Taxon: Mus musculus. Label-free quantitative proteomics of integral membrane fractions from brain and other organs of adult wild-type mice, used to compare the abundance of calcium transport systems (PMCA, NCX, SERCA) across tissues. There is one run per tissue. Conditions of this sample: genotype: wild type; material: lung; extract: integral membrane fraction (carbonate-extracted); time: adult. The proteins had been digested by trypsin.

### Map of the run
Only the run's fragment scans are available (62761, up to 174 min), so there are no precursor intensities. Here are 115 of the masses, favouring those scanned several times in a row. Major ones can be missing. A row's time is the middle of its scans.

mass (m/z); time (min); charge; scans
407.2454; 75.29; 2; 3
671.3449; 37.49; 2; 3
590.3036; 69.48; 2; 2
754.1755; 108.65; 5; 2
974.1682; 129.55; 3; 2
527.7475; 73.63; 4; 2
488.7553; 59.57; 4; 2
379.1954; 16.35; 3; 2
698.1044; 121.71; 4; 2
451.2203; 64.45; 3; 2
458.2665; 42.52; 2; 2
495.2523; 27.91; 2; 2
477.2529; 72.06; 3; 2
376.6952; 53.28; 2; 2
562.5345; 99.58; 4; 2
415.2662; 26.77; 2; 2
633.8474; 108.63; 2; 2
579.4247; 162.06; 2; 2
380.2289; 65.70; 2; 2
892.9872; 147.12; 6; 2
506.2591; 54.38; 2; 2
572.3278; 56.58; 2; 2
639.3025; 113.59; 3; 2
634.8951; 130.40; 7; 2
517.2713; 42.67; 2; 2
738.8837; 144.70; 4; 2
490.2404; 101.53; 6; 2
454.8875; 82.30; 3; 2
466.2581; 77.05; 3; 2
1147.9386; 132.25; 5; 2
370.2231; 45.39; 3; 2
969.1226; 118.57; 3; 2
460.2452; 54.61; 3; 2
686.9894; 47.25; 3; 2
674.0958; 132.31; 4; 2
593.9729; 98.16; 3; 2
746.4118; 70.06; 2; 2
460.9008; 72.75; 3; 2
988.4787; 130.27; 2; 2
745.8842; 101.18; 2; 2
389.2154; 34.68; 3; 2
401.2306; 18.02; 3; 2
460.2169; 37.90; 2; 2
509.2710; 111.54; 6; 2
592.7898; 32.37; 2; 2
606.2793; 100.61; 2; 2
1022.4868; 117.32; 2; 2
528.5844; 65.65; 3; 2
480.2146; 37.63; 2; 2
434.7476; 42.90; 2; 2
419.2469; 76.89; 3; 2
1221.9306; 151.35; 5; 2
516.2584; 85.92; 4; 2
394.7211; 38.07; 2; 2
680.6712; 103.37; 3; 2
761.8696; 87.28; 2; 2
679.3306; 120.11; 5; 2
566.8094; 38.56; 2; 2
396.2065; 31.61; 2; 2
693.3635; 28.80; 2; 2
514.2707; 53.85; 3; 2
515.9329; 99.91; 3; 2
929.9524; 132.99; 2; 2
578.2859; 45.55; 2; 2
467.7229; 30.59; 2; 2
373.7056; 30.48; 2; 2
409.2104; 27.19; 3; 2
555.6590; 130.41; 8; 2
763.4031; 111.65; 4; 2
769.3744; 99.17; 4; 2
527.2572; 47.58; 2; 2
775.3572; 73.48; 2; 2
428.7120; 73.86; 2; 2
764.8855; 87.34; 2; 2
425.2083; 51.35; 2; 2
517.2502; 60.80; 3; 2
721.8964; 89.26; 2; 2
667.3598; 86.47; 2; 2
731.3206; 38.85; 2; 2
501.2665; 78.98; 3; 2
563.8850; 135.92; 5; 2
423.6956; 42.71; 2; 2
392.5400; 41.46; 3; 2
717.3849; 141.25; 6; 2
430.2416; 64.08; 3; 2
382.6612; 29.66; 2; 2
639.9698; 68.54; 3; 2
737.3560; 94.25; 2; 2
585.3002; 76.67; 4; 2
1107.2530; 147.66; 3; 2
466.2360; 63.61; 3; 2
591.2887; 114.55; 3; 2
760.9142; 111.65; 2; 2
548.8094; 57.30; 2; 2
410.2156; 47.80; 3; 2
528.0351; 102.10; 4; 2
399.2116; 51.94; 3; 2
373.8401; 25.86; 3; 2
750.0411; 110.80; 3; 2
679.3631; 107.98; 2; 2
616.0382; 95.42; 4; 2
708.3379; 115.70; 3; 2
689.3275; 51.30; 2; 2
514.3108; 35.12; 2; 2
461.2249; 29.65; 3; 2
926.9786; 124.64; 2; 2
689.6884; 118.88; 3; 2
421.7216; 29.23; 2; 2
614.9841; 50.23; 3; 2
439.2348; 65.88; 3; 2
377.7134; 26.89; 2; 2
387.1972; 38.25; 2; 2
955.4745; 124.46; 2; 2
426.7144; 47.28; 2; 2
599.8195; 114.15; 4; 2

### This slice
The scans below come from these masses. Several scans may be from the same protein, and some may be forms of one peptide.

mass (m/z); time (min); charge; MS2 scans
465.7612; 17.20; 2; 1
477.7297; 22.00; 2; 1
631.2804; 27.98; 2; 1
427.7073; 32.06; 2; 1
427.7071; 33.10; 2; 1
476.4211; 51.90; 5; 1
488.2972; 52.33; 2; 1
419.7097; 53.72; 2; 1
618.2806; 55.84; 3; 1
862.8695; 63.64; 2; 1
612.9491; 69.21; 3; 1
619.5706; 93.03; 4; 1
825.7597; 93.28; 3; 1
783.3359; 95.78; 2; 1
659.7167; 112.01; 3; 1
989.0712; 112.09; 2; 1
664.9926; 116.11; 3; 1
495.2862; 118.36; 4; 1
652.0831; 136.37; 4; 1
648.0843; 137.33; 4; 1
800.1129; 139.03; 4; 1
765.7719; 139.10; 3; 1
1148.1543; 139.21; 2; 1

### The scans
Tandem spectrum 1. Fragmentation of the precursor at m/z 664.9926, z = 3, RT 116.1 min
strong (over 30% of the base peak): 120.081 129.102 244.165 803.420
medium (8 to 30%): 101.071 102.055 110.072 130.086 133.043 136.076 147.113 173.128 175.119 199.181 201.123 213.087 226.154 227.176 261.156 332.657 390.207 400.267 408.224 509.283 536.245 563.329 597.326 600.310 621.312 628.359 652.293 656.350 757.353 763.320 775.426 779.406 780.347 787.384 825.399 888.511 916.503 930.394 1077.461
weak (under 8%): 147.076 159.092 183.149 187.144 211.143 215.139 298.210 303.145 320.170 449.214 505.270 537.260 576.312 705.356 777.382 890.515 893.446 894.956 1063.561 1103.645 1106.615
Hits:
* ETIPKLEEC(cam)IQDEFGGK	confident
From: Regulator of microtubule dynamics protein 2 (Rmdn2, Q8BSE0)
Assignments:
y1	147.11
y3	261.16
y4	408.22
y5	537.26
y6	652.29
y7	780.35
y8	893.45
y14++	825.40
y1-H2O	129.10
y1-NH3	130.09
y7-NH3	763.32
b2-H2O	213.09
a1	102.06
PKLEE internal	597.33
PKLEEC(cam) internal	757.35
imm Q	101.07
imm F	120.08
imm C(cam)	133.04

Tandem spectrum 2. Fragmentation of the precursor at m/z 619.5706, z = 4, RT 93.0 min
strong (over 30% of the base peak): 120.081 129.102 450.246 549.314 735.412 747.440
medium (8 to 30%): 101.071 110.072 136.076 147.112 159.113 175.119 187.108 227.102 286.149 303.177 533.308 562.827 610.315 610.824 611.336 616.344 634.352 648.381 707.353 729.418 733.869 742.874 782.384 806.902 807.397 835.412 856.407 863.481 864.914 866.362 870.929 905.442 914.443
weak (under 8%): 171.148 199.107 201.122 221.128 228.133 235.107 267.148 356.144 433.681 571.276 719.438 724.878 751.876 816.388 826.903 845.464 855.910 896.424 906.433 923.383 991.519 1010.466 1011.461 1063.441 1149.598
Hits:
* KFGSLTLPEESHSAQGASVVFQR	confident
From: Regulator of microtubule dynamics protein 2 (Rmdn2, Q8BSE0)
Assignments:
y1	175.12
y2	303.18
y3	450.25
y4	549.31
y5	648.38
y6	735.41
y8	863.48
y9	991.52
y11	1149.60
y14++	751.88
y15++	816.39
y16++	864.91
b5	533.31
b6	634.35
b7	747.44
b13++	707.35
b14++	742.87
b15++	806.90
b16++	835.41
b17++	870.93
b18++	914.44
y2-NH3	286.15
y8-H2O	845.46
y16-H2O++	855.91
y16-NH3++	856.41
b6-H2O	616.34
b14-H2O++	733.87
b16-NH3++	826.90
b18-H2O++	905.44
SV-CO internal	159.11
SV internal	187.11
PE-CO internal	199.11
SL internal	201.12
PE internal	227.10
PEE internal	356.14
imm Q	101.07
imm H	110.07
imm F	120.08
b15++ iso1	807.40

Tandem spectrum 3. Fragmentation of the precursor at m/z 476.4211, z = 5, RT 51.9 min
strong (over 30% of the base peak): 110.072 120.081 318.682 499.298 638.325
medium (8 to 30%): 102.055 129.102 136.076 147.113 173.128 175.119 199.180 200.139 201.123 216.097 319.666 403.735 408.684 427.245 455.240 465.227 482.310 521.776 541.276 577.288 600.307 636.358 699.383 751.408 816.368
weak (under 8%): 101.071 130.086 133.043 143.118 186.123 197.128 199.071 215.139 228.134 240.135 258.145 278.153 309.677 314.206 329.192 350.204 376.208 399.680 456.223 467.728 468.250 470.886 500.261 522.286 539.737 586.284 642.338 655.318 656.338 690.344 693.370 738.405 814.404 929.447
Hits:
* TNESHKM(ox)ESFELLC(cam)DHKEK	probable
From: Regulator of microtubule dynamics protein 2 (Rmdn2, Q8BSE0)
Assignments:
y1	147.11
y5	656.34
y6	816.37
y6++	408.68
y7	929.45
y7++	465.23
y8++	521.78
y9++	586.28
b2	216.10
y1-H2O	129.10
y1-NH3	130.09
y2-H2O	258.15
y5-H2O	638.33
y5-H2O++	319.67
y6-H2O++	399.68
y7-H2O++	456.22
y9-H2O++	577.29
b2-NH3	199.07
imm E	102.06
imm H	110.07
imm F	120.08
imm C(cam)	133.04

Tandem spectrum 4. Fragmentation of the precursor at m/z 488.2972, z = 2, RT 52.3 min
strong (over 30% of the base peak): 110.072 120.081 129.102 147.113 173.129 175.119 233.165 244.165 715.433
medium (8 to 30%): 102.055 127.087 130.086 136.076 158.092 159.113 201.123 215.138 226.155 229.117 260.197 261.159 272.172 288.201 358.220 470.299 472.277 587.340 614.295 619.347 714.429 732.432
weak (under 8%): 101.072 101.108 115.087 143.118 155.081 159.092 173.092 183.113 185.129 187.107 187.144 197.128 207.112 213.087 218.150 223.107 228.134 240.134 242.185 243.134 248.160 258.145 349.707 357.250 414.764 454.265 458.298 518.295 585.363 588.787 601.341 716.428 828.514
Hits:
* FLKETIPK	confident
From: Regulator of microtubule dynamics protein 2 (Rmdn2, Q8BSE0)
Assignments:
y1	147.11
y2	244.17
y3	357.25
y4	458.30
y5	587.34
y6	715.43
y6++	358.22
y7	828.51
y7++	414.76
b2	261.16
b4	518.30
b5	619.35
b6	732.43
y1-H2O	129.10
y1-NH3	130.09
y2-H2O	226.16
y6-NH3++	349.71
b5-H2O	601.34
b6-H2O	714.43
a2	233.17
TI-CO internal	187.14
TI-H2O internal	197.13
TI internal	215.14
KE-H2O internal	240.13
LK internal	242.19
KE internal	258.15
LKET internal	472.28
imm K	101.11
imm E	102.06
imm F	120.08

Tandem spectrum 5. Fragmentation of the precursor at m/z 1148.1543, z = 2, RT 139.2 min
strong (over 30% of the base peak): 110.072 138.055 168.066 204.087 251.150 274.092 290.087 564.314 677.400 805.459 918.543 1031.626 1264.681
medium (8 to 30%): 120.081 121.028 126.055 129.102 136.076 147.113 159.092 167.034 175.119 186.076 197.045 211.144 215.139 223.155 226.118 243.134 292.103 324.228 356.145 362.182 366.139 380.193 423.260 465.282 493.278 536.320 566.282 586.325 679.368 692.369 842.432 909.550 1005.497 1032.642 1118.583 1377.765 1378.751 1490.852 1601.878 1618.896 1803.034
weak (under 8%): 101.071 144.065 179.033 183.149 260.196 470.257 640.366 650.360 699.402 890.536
Hits:
* HLEIAIQLLPEEPLLYYLK	confident
From: Regulator of microtubule dynamics protein 2 (Rmdn2, Q8BSE0)
Assignments:
y1	147.11
y2	260.20
y3	423.26
y4	586.33
y5	699.40
y7	909.55
y10	1264.68
y11	1377.77
y12	1490.85
y13	1618.90
y15	1803.03
b2	251.15
b3	380.19
b4	493.28
b5	564.31
b6	677.40
b7	805.46
b8	918.54
b9	1031.63
y1-H2O	129.10
y13-NH3	1601.88
b3-H2O	362.18
a2	223.16
a4	465.28
a5	536.32
LP-CO internal	183.15
LP internal	211.14
LE-CO internal	215.14
LE internal	243.13
LLP internal	324.23
PEE internal	356.15
PEEPL internal	566.28
PLLYY internal	650.36
PEEPLL internal	679.37
imm Q	101.07
imm H	110.07
imm Y	136.08

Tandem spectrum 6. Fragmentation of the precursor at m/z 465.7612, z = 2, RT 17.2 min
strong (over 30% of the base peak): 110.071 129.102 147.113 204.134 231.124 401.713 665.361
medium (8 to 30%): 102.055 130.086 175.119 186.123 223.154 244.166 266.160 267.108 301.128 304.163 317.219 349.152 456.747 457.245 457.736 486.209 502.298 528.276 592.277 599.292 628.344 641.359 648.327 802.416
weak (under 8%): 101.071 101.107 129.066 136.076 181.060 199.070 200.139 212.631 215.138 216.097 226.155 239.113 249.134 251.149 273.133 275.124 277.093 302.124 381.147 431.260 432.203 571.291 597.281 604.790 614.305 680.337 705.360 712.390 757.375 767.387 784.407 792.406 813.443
Hits:
* KHYANIGK	confident
From: Regulator of microtubule dynamics protein 2 (Rmdn2, Q8BSE0)
Assignments:
y1	147.11
y2	204.13
y3	317.22
y4	431.26
y5	502.30
y6	665.36
y7	802.42
y7++	401.71
b2	266.16
b5	614.31
b7	784.41
y1-H2O	129.10
y1-NH3	130.09
y2-H2O	186.12
y6-NH3	648.33
b2-NH3	249.13
b5-NH3	597.28
b7-NH3	767.39
a1	101.11
parent-NH3++	457.25
HY-CO internal	273.13
HY internal	301.13
YAN internal	349.15
HYAN internal	486.21
imm H	110.07
imm Y	136.08

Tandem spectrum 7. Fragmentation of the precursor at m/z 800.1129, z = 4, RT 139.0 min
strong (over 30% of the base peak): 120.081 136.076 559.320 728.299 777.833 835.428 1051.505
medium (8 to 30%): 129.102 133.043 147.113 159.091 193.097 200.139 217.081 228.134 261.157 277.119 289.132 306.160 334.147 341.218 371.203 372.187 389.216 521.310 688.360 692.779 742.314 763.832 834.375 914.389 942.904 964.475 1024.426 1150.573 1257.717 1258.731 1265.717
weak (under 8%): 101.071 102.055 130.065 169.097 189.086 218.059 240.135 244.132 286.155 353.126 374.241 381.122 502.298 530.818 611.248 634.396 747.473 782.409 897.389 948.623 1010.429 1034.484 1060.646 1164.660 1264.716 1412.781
Hits:
* APM(ox)N(deam)GHC(cam)HLWYAVLC(cam)GYVSEFEGLQNK	possible
* APMN(deam)GHC(cam)HLW(ox)YAVLC(cam)GYVSEFEGLQNK	unlikely
* APMN(deam)GH(ox)C(cam)HLWYAVLC(cam)GYVSEFEGLQNK	unlikely
* APMN(deam)GHC(cam)H(ox)LWYAVLC(cam)GYVSEFEGLQNK	unlikely
From: Regulator of microtubule dynamics protein 2 (Rmdn2, Q8BSE0)
Assignments under the best match:
y1	147.11
y2	261.16
y3	389.22
y4	502.30
y5	559.32
y6	688.36
y7	835.43
y8	964.48
y9	1051.51
y10	1150.57
b2	169.10
b10++	611.25
b11++	692.78
b12++	728.30
b13++	777.83
b14++	834.38
b15++	914.39
b16++	942.90
b17++	1024.43
y1-H2O	129.10
y2-NH3	244.13
y3-H2O	371.20
y3-NH3	372.19
y9-NH3	1034.48
SE-CO internal	189.09
SE internal	217.08
C(cam)G internal	218.06
EF internal	277.12
C(cam)GY internal	381.12
imm Q	101.07
imm E	102.06
imm F	120.08
imm C(cam)	133.04
imm Y	136.08
imm W	159.09

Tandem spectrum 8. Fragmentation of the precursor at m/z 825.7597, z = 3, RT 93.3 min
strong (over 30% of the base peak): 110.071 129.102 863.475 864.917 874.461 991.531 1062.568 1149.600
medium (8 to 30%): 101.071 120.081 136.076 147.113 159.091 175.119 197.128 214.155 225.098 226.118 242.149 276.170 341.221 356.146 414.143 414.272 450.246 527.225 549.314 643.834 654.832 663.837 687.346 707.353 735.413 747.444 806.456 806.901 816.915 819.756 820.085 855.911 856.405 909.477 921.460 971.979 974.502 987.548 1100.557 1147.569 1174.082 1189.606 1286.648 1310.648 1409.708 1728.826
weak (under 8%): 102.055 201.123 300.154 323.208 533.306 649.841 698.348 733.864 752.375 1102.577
The same neutral mass as scan 2, in a different charge state and at about the same time. The peaks in common include that scan's y1, y3, y4, y6, y8, y9, y11 and y16++.
Hits:
* KFGSLTLPEESHSAQGASVVFQR	confident
From: Regulator of microtubule dynamics protein 2 (Rmdn2, Q8BSE0)
Assignments:
y1	175.12
y3	450.25
y4	549.31
y6	735.41
y7	806.46
y8	863.48
y9	991.53
y10	1062.57
y11	1149.60
y12	1286.65
y12++	643.83
y13++	687.35
y16	1728.83
y16++	864.92
y17++	921.46
y18++	971.98
y21++	1100.56
y22++	1174.08
b2	276.17
b5	533.31
b7	747.44
b10	1102.58
b11	1189.61
b12++	663.84
b13++	707.35
b15++	806.90
y9-NH3	974.50
y16-H2O++	855.91
y16-NH3++	856.41
b12-H2O++	654.83
b13-H2O++	698.35
b14-H2O++	733.86
parent-H2O+++	819.76
parent-NH3+++	820.09
SL internal	201.12
SH internal	225.10
PEE internal	356.15
imm Q	101.07
imm E	102.06
imm H	110.07
imm F	120.08

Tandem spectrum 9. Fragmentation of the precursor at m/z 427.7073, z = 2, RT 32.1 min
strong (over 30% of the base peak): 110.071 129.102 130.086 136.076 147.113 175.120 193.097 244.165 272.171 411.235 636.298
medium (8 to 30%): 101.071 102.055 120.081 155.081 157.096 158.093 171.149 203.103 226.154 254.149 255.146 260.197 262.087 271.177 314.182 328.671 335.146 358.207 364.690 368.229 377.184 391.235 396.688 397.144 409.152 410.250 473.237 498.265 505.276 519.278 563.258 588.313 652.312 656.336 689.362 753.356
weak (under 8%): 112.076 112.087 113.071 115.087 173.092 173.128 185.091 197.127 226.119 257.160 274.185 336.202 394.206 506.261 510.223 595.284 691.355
Hits:
* TTM(ox)NFPK	confident
From: Regulator of microtubule dynamics protein 2 (Rmdn2, Q8BSE0)
Assignments:
y1	147.11
y2	244.17
y3	391.24
y4	505.28
y5	652.31
y6	753.36
y6++	377.18
b2	203.10
y1-H2O	129.10
y1-NH3	130.09
y2-H2O	226.15
y5-CH4SO	588.31
y6-CH4SO	689.36
b2-H2O	185.09
M(ox)NF internal	409.15
imm F	120.08

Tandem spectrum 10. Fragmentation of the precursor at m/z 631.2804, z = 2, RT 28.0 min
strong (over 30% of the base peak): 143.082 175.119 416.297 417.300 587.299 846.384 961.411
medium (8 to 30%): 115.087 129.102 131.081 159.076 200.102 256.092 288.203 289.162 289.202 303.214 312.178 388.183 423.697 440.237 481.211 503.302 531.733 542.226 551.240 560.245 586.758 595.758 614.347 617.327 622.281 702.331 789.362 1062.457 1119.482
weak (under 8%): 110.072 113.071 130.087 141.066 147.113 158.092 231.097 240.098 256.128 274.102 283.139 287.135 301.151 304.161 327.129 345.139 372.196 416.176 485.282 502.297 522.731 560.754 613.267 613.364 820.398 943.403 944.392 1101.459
Hits:
* AAGTDGSDFQHR	confident
From: Protein jagunal homolog 1 (Jagn1, Q5XKN4)
Assignments:
y1	175.12
y2	312.18
y3	440.24
y4	587.30
y5	702.33
y6	789.36
y7	846.38
y7++	423.70
y8	961.41
y8++	481.21
y9	1062.46
y9++	531.73
y10	1119.48
y10++	560.25
y11++	595.76
b2	143.08
b3	200.10
b4	301.15
b5	416.18
y1-NH3	158.09
y8-H2O	943.40
y8-NH3	944.39
y9-H2O++	522.73
y10-H2O	1101.46
y10-H2O++	551.24
y11-H2O++	586.76
b4-H2O	283.14
b7-H2O	542.23
a2	115.09
a5	388.18
parent-H2O++	622.28
GT-CO internal	131.08
GT-H2O internal	141.07
GT internal	159.08
GTD-H2O internal	256.09
GTD internal	274.10
AGTD internal	345.14
imm H	110.07

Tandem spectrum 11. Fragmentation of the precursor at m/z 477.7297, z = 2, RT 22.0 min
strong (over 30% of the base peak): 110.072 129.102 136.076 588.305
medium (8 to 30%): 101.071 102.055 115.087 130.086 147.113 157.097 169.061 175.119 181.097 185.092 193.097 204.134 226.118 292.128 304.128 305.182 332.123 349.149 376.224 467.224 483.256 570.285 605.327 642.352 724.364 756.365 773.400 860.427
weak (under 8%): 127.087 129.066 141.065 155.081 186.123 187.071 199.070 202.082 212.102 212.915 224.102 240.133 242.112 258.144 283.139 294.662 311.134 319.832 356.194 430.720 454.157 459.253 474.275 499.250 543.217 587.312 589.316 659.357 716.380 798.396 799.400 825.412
Hits:
* EGYQTATGK	confident
From: Adhesion G protein-coupled receptor L4 (Adgrl4, Q923X1)
Assignments:
y1	147.11
y2	204.13
y3	305.18
y4	376.22
y6	605.33
y8	825.41
b2	187.07
y1-H2O	129.10
y1-NH3	130.09
y2-H2O	186.12
y5-H2O	459.25
y6-H2O	587.31
y6-NH3	588.31
b2-H2O	169.06
b3-H2O	332.12
a1	102.06
GYQ internal	349.15
imm Q	101.07
imm Y	136.08
Another precursor seems to contribute: KEPQPSGPQPSGGAGGGGGKR (4+, m/z 477.24): y1 175.12, b2 258.14, y5 474.28, b4 483.26, y8 659.36, y9 716.38, b7 724.36, y10 773.40, y11 860.43

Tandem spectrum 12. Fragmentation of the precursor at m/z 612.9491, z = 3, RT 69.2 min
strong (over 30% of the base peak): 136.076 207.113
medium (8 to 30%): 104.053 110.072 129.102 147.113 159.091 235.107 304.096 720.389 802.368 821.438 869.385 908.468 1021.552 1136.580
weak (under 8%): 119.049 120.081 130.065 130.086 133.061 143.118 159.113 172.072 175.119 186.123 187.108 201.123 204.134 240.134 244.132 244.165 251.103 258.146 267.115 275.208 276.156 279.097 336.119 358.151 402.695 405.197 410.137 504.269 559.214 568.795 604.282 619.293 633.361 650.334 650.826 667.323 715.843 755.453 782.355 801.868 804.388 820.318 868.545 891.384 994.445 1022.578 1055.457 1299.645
Hits:
* AYGDMYDLSTSTQEKK	confident
From: Regulator of microtubule dynamics protein 2 (Rmdn2, Q8BSE0)
Assignments:
y1	147.11
y2	275.21
y5	633.36
y6	720.39
y7	821.44
y8	908.47
y9	1021.55
y10	1136.58
y10++	568.80
y11	1299.65
y11++	650.33
y12++	715.84
y14++	801.87
b2	235.11
y1-H2O	129.10
y1-NH3	130.09
y4-NH3++	258.15
a2	207.11
LS internal	201.12
YD-CO internal	251.10
YD internal	279.10
GDM internal	304.10
YGD internal	336.12
DMY internal	410.14
imm M	104.05
imm Y	136.08
y14++ iso1	802.37
Another precursor seems to contribute: NGWSYDVEEK (2+, m/z 613.77): b2 172.07, y2 276.16, b3 358.15, y3 405.20, y4 504.27, y5 619.29, y6 782.36, y7 869.39

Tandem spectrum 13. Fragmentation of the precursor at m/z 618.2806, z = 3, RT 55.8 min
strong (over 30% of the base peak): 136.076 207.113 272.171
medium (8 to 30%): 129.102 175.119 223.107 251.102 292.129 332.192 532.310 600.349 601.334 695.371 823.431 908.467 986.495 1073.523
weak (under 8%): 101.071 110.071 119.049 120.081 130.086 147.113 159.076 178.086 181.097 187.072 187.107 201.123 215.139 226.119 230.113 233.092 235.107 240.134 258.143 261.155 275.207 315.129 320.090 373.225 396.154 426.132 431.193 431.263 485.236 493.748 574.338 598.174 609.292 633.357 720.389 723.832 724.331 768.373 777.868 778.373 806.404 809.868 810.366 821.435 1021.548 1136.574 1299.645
Compared with scan 12, the neutral mass is about 15.99 Da heavier. Recurring here: that scan's y2, y5, y6, y7, y8, y9, y10 and y11. Moved by the same mass, divided by the ion's charge: that scan's y14++ to 809.87.
Hits:
* AYGDM(ox)YDLSTSTQEKK	confident
From: Regulator of microtubule dynamics protein 2 (Rmdn2, Q8BSE0)
Assignments:
y1	147.11
y2	275.21
y4	532.31
y5	633.36
y6	720.39
y7	821.44
y8	908.47
y9	1021.55
y10	1136.57
y11	1299.65
y14++	809.87
b2	235.11
b3	292.13
y1-H2O	129.10
y1-NH3	130.09
y4-NH3++	258.14
y14-CH4SO++	777.87
a2	207.11
LS internal	201.12
TQ internal	230.11
GDM(ox) internal	320.09
DM(ox)Y internal	426.13
imm Q	101.07
imm Y	136.08
y14-CH4SO++ iso1	778.37
y14++ iso1	810.37
Another precursor seems to contribute: YSYQYTVANK (2+, m/z 618.80): b2 251.10, y2 261.16, y3 332.19, y4 431.26, y6 695.37, y7 823.43, y8 986.50, y9 1073.52

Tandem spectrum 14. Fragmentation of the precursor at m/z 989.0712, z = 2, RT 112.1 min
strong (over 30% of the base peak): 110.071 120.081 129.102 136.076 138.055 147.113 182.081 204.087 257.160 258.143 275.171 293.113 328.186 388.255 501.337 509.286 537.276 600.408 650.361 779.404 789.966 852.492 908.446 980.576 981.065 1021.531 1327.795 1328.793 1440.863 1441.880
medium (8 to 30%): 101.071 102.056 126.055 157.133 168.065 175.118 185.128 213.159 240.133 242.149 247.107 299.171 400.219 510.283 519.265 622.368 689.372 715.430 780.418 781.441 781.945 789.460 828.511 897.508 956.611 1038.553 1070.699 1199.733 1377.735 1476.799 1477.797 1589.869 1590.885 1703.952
Hits:
* ALNTHIEELKLDVLLQK	confident
From: Regulator of microtubule dynamics protein 2 (Rmdn2, Q8BSE0)
Assignments:
y1	147.11
y2	275.17
y3	388.26
y4	501.34
y5	600.41
y6	715.43
y7	828.51
y8	956.61
y12	1440.86
y13++	789.46
b2	185.13
b3	299.17
b4	400.22
b5	537.28
b6	650.36
b7	779.40
b8	908.45
b9	1021.53
b12	1377.74
b12++	689.37
b13	1476.80
y1-H2O	129.10
y2-H2O	257.16
y2-NH3	258.14
b5-H2O	519.27
a2	157.13
a6	622.37
VL internal	213.16
LQ internal	242.15
LDV internal	328.19
imm Q	101.07
imm E	102.06
imm H	110.07
y13++ iso1	789.97
b13 iso1	1477.80

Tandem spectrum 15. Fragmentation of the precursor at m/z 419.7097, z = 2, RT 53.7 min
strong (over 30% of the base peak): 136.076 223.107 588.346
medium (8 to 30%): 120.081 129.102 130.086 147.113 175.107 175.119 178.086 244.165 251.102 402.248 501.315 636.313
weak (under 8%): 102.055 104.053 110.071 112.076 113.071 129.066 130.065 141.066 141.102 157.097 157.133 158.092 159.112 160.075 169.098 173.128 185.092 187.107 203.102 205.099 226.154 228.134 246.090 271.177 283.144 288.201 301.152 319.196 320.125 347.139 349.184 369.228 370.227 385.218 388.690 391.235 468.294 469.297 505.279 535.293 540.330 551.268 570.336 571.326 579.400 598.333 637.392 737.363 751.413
Relative to scan 9, this peptide measures about 16.00 Da lighter. Recurring here: scan 9's b2, y1, y2, y3 and y4. Moved by the same mass: that scan's y5 to 636.31, y6 to 737.36.
Hits:
* TTMNFPK	confident
From: Regulator of microtubule dynamics protein 2 (Rmdn2, Q8BSE0)
Assignments:
y1	147.11
y2	244.17
y3	391.24
y4	505.28
y5	636.31
y6	737.36
b2	203.10
y1-H2O	129.10
y1-NH3	130.09
y2-H2O	226.15
b2-H2O	185.09
a2	175.11
TMN internal	347.14
imm M	104.05
imm F	120.08

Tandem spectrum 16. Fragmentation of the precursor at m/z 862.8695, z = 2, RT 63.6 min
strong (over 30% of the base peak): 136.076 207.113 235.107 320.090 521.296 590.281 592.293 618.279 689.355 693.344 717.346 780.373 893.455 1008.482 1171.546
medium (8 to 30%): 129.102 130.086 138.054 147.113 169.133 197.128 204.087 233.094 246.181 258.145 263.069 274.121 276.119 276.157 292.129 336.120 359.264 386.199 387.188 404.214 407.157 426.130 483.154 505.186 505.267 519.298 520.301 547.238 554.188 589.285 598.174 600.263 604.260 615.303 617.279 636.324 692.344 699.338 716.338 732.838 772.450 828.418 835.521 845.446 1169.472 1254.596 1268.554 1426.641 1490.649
Relative to scan 13, this peptide measures about 128.10 Da lighter. The peaks in common include scan 13's b2, b3 and y1. Shifted by that mass: that scan's y4 to 404.21 (y3 here), y5 to 505.27 (y4 here), y6 to 592.29 (y5 here), y7 to 693.34 (y6 here), y8 to 780.37 (y7 here).
Hits:
* AYGDM(ox)YDLSTSTQEK	confident
From: Regulator of microtubule dynamics protein 2 (Rmdn2, Q8BSE0)
Assignments:
y1	147.11
y2	276.16
y3	404.21
y4	505.27
y5	592.29
y6	693.34
y7	780.37
y8	893.46
y9	1008.48
y10	1171.55
y13	1490.65
b2	235.11
b3	292.13
b4	407.16
b5	554.19
y1-H2O	129.10
y1-NH3	130.09
y2-H2O	258.15
y3-H2O	386.20
y3-NH3	387.19
y13-CH4SO	1426.64
b3-H2O	274.12
a2	207.11
DM(ox) internal	263.07
STS internal	276.12
GDM(ox) internal	320.09
YGD internal	336.12
DM(ox)Y internal	426.13
YGDM(ox) internal	483.15
imm Y	136.08

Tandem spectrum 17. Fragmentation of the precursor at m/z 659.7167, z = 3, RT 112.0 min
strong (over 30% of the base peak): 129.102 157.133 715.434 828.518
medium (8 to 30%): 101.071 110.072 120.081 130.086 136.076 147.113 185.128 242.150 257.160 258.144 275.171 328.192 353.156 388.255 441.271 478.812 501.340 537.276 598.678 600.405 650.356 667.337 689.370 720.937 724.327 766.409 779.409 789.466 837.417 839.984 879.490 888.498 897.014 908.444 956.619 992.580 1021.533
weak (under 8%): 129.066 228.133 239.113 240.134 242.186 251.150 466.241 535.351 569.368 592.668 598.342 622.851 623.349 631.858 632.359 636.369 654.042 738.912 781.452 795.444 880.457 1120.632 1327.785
Same neutral mass as scan 14, in a different charge state and at about the same time. The peaks in common include that scan's y2, y3, y4, y5, y6, y7, y8 and y13++.
Hits:
* ALNTHIEELKLDVLLQK	confident
From: Regulator of microtubule dynamics protein 2 (Rmdn2, Q8BSE0)
Assignments:
y1	147.11
y2	275.17
y3	388.26
y4	501.34
y5	600.41
y6	715.43
y7	828.52
y8	956.62
y8++	478.81
y9++	535.35
y11	1327.79
y12++	720.94
y13++	789.47
y14++	839.98
y15++	897.01
y15+++	598.34
b2	185.13
b5	537.28
b6	650.36
b7	779.41
b8	908.44
b9	1021.53
b11++	631.86
b12++	689.37
b13++	738.91
b14++	795.44
y1-H2O	129.10
y1-NH3	130.09
y2-H2O	257.16
y2-NH3	258.14
y15-NH3++	888.50
b6-H2O	632.36
b11-H2O++	622.85
b11-NH3++	623.35
a2	157.13
a8	880.46
parent-NH3+++	654.04
LN internal	228.13
TH internal	239.11
LQ internal	242.15
LK internal	242.19
HI internal	251.15
NTH internal	353.16
LDVL internal	441.27
LNTH internal	466.24
imm Q	101.07
imm H	110.07
y15+++ iso1	598.68
Another precursor seems to contribute: GAAGALLVYDITR (2+, m/z 660.37): b2 129.07, y5 667.34, y6 766.41, y7 879.49, y8 992.58, y10 1120.63

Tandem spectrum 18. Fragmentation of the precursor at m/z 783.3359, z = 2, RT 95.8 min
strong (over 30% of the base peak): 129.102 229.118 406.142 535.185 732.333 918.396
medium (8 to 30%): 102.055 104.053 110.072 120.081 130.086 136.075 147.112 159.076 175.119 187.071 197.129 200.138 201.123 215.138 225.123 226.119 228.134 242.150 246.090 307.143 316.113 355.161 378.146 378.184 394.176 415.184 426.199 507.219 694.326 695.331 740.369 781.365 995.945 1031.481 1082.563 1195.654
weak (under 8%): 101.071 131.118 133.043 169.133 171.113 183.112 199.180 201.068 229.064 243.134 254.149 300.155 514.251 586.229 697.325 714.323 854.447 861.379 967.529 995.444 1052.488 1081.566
Hits:
* C(pyrocam)YVELGEPQEAC(cam)K	likely
From: Regulator of microtubule dynamics protein 2 (Rmdn2, Q8BSE0), if the peptide is right
Assignments:
y1	147.11
y2	307.14
y3	378.18
y4	507.22
y6	732.33
y7	861.38
y8	918.40
y9	1031.48
b3	406.14
b4	535.19
y1-H2O	129.10
y1-NH3	130.09
y6-H2O	714.32
a3	378.15
GE-CO internal	159.08
LG internal	171.11
GE internal	187.07
VE-CO internal	201.12
EL-CO internal	215.14
EL-H2O internal	225.12
PQ internal	226.12
VE internal	229.12
EL internal	243.13
ELG internal	300.16
EPQ internal	355.16
PQEA internal	426.20
PQEAC(cam) internal	586.23
imm Q	101.07
imm E	102.06
imm C(cam)	133.04
imm Y	136.08

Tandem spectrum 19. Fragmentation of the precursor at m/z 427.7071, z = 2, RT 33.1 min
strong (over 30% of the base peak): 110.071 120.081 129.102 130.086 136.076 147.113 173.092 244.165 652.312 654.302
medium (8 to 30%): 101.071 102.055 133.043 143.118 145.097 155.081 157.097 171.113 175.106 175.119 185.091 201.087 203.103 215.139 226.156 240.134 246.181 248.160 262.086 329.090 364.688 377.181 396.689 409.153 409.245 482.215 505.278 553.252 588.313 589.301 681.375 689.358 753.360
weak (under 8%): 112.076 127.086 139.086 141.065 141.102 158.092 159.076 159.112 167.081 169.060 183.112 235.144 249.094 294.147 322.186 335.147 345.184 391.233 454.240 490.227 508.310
The same precursor as scan 9. The peaks in common include scan 9's b2, y1, y2, y3, y4, y5, y6 and y6++.
Hits:
* TTM(ox)NFPK	confident
From: Regulator of microtubule dynamics protein 2 (Rmdn2, Q8BSE0)
Assignments:
y1	147.11
y2	244.17
y3	391.23
y4	505.28
y5	652.31
y6	753.36
y6++	377.18
b2	203.10
y1-H2O	129.10
y1-NH3	130.09
y2-H2O	226.16
y5-CH4SO	588.31
y6-CH4SO	689.36
y6-CH4SO++	345.18
b2-H2O	185.09
a2	175.11
M(ox)NF internal	409.15
imm F	120.08

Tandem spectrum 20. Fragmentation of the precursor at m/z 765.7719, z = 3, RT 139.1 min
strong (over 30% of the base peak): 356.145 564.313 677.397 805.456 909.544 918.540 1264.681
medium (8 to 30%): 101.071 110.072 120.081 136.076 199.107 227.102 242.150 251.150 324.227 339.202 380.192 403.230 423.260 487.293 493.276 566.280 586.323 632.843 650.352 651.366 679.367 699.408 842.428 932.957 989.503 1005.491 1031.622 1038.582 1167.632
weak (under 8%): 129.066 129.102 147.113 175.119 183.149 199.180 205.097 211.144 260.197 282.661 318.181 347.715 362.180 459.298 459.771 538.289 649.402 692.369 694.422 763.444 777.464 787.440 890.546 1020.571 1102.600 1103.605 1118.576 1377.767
The same neutral mass as scan 5, at another charge and at about the same time. Recurring here: scan 5's y1, y2, y3, y4, y5, y7, y10 and y11.
Hits:
* HLEIAIQLLPEEPLLYYLK	confident
From: Regulator of microtubule dynamics protein 2 (Rmdn2, Q8BSE0)
Assignments:
y1	147.11
y2	260.20
y3	423.26
y4	586.32
y5	699.41
y7	909.54
y8	1038.58
y9	1167.63
y10	1264.68
y10++	632.84
y11	1377.77
b2	251.15
b3	380.19
b4	493.28
b5	564.31
b5++	282.66
b6	677.40
b6++	339.20
b7	805.46
b7++	403.23
b8	918.54
b8++	459.77
b9	1031.62
y1-H2O	129.10
y8-H2O	1020.57
b3-H2O	362.18
b7-H2O	787.44
a6	649.40
a7	777.46
a8	890.55
LP-CO internal	183.15
PE-CO internal	199.11
LP internal	211.14
PE internal	227.10
IQ internal	242.15
LLP internal	324.23
PEE internal	356.15
PLLY internal	487.29
PEEPL internal	566.28
PLLYY internal	650.35
PEEPLL internal	679.37
imm Q	101.07
imm H	110.07
imm Y	136.08

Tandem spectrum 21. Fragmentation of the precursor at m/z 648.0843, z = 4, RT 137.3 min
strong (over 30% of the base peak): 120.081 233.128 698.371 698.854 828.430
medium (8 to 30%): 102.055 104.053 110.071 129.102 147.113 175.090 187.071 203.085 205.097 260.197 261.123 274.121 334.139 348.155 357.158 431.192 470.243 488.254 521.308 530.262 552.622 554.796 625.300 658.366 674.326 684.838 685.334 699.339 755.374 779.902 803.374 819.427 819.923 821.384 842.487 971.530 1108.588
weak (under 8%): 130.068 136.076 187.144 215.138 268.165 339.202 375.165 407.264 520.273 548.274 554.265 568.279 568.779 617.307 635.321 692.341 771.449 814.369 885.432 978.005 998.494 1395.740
Hits:
* MAATLFGEIPYSTVHEALHNFLK	confident
From: Regulator of microtubule dynamics protein 2 (Rmdn2, Q8BSE0)
Assignments:
y1	147.11
y2	260.20
y3	407.26
y4	521.31
y5	658.37
y6	771.45
y7	842.49
y8	971.53
y9	1108.59
y9++	554.80
y12	1395.74
y12++	698.37
y13++	779.90
y13+++	520.27
y14++	828.43
y14+++	552.62
y17++	978.01
b2	203.09
b3	274.12
b5	488.25
b6	635.32
b7	692.34
b8	821.38
y1-H2O	129.10
y14-H2O++	819.43
y14-NH3++	819.92
b4-H2O	357.16
b5-H2O	470.24
b6-H2O	617.31
b7-H2O	674.33
b8-H2O	803.37
a2	175.09
GE internal	187.07
TL-CO internal	187.14
FG internal	205.10
TL internal	215.14
PY-CO internal	233.13
PY internal	261.12
FGE internal	334.14
PYS internal	348.16
PYSTV internal	548.27
PYSTVH internal	685.33
imm E	102.06
imm M	104.05
imm H	110.07
imm F	120.08
imm Y	136.08

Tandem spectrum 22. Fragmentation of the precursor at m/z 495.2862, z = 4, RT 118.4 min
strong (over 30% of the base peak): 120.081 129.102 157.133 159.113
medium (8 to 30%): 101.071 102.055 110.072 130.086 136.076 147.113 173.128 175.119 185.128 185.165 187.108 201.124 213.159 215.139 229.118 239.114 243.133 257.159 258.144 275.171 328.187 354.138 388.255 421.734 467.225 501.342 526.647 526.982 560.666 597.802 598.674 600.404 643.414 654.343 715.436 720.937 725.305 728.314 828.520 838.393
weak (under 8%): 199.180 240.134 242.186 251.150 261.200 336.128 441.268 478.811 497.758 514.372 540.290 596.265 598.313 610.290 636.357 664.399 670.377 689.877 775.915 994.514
Relative to scan 17, this peptide measures about 0.99 Da heavier. Recurring here: that scan's y2, y3, y4, y5, y6, y7, y8++ and y12++. Moved by the same mass, divided by the ion's charge: that scan's y15+++ to 598.67.
Hits:
* ALN(deam)THIEELKLDVLLQK	probable
From: Regulator of microtubule dynamics protein 2 (Rmdn2, Q8BSE0)
Assignments:
y1	147.11
y2	275.17
y3	388.26
y4	501.34
y5	600.40
y6	715.44
y7	828.52
y8++	478.81
y11++	664.40
y12++	720.94
y13+++	526.65
y15+++	598.67
b2	185.13
y1-H2O	129.10
y1-NH3	130.09
y2-H2O	257.16
y2-NH3	258.14
a2	157.13
LDV internal	328.19
N(deam)TH-H2O internal	336.13
N(deam)TH internal	354.14
LDVL internal	441.27
LN(deam)TH internal	467.23
imm Q	101.07
imm E	102.06
imm H	110.07
y13+++ iso1	526.98

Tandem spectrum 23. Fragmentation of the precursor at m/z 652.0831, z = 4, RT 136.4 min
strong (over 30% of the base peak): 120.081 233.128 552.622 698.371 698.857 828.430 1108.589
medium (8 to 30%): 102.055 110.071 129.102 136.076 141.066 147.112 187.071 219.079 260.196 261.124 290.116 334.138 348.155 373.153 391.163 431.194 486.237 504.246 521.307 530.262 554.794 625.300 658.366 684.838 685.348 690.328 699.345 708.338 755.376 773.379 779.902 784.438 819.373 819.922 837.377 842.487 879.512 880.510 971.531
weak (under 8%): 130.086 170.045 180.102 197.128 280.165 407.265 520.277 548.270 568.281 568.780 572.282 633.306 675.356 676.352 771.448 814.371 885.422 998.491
Compared with scan 21, this peptide measures about 16.00 Da heavier. Recurring here: that scan's y7, y8, y9, y9++, y12++, y13++, y14++ and y14+++. Shifted by that mass: that scan's b2 to 219.08, b3 to 290.12, b5 to 504.25, b7 to 708.34, b8 to 837.38.
Hits:
* M(ox)AATLFGEIPYSTVHEALHNFLK	confident
From: Regulator of microtubule dynamics protein 2 (Rmdn2, Q8BSE0)
Assignments:
y1	147.11
y2	260.20
y3	407.27
y4	521.31
y5	658.37
y6	771.45
y7	842.49
y8	971.53
y9	1108.59
y9++	554.79
y12++	698.37
y13++	779.90
y14++	828.43
y14+++	552.62
b2	219.08
b3	290.12
b4	391.16
b5	504.25
b7	708.34
b8	837.38
y1-H2O	129.10
y1-NH3	130.09
y14-NH3++	819.92
b4-H2O	373.15
b5-H2O	486.24
b6-H2O	633.31
b7-H2O	690.33
b8-CH4SO	773.38
b8-H2O	819.37
GE internal	187.07
PY-CO internal	233.13
PY internal	261.12
FGE internal	334.14
PYS internal	348.16
PYSTV internal	548.27
imm E	102.06
imm H	110.07
imm F	120.08
imm Y	136.08

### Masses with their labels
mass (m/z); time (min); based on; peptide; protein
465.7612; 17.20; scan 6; KHYANIGK; Rmdn2
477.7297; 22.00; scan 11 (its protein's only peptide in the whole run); EGYQTATGK; Adgrl4 (rests on one peptide)
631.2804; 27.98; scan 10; AAGTDGSDFQHR; Jagn1
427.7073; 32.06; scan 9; TTM(ox)NFPK; Rmdn2
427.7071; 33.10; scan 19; TTM(ox)NFPK; Rmdn2
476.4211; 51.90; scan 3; TNESHKM(ox)ESFELLC(cam)DHKEK; Rmdn2
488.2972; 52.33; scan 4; FLKETIPK; Rmdn2
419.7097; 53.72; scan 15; TTMNFPK; Rmdn2
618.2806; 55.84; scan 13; AYGDM(ox)YDLSTSTQEKK; Rmdn2
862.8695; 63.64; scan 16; AYGDM(ox)YDLSTSTQEK; Rmdn2
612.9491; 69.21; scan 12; AYGDMYDLSTSTQEKK; Rmdn2
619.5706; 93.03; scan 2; KFGSLTLPEESHSAQGASVVFQR; Rmdn2
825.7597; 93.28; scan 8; KFGSLTLPEESHSAQGASVVFQR; Rmdn2
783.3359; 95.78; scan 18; C(pyrocam)YVELGEPQEAC(cam)K (uncertain); Rmdn2, if the peptide is right
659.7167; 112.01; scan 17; ALNTHIEELKLDVLLQK; Rmdn2
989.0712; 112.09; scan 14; ALNTHIEELKLDVLLQK; Rmdn2
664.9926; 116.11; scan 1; ETIPKLEEC(cam)IQDEFGGK; Rmdn2
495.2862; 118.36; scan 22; ALN(deam)THIEELKLDVLLQK; Rmdn2
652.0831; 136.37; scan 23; M(ox)AATLFGEIPYSTVHEALHNFLK; Rmdn2
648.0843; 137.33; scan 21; MAATLFGEIPYSTVHEALHNFLK; Rmdn2
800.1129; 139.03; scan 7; APM(ox)N(deam)GHC(cam)HLWYAVLC(cam)GYVSEFEGLQNK (site uncertain); Rmdn2
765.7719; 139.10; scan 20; HLEIAIQLLPEEPLLYYLK; Rmdn2
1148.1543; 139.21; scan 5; HLEIAIQLLPEEPLLYYLK; Rmdn2

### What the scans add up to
- Scans 1, 2, 3, 4, 5, 6, 7, 8, 9, 12, 13, 14, 15, 16, 17, 19, 20, 21, 22 and 23: 12 peptides of Regulator of microtubule dynamics protein 2 (Rmdn2, Q8BSE0). These scans cover residues 35-41, 48-70, 95-114, 169-185, 191-209, 223-245, 255-281, 291-309 and 326-348 of its 410 residues. Scan 18 may belong here too.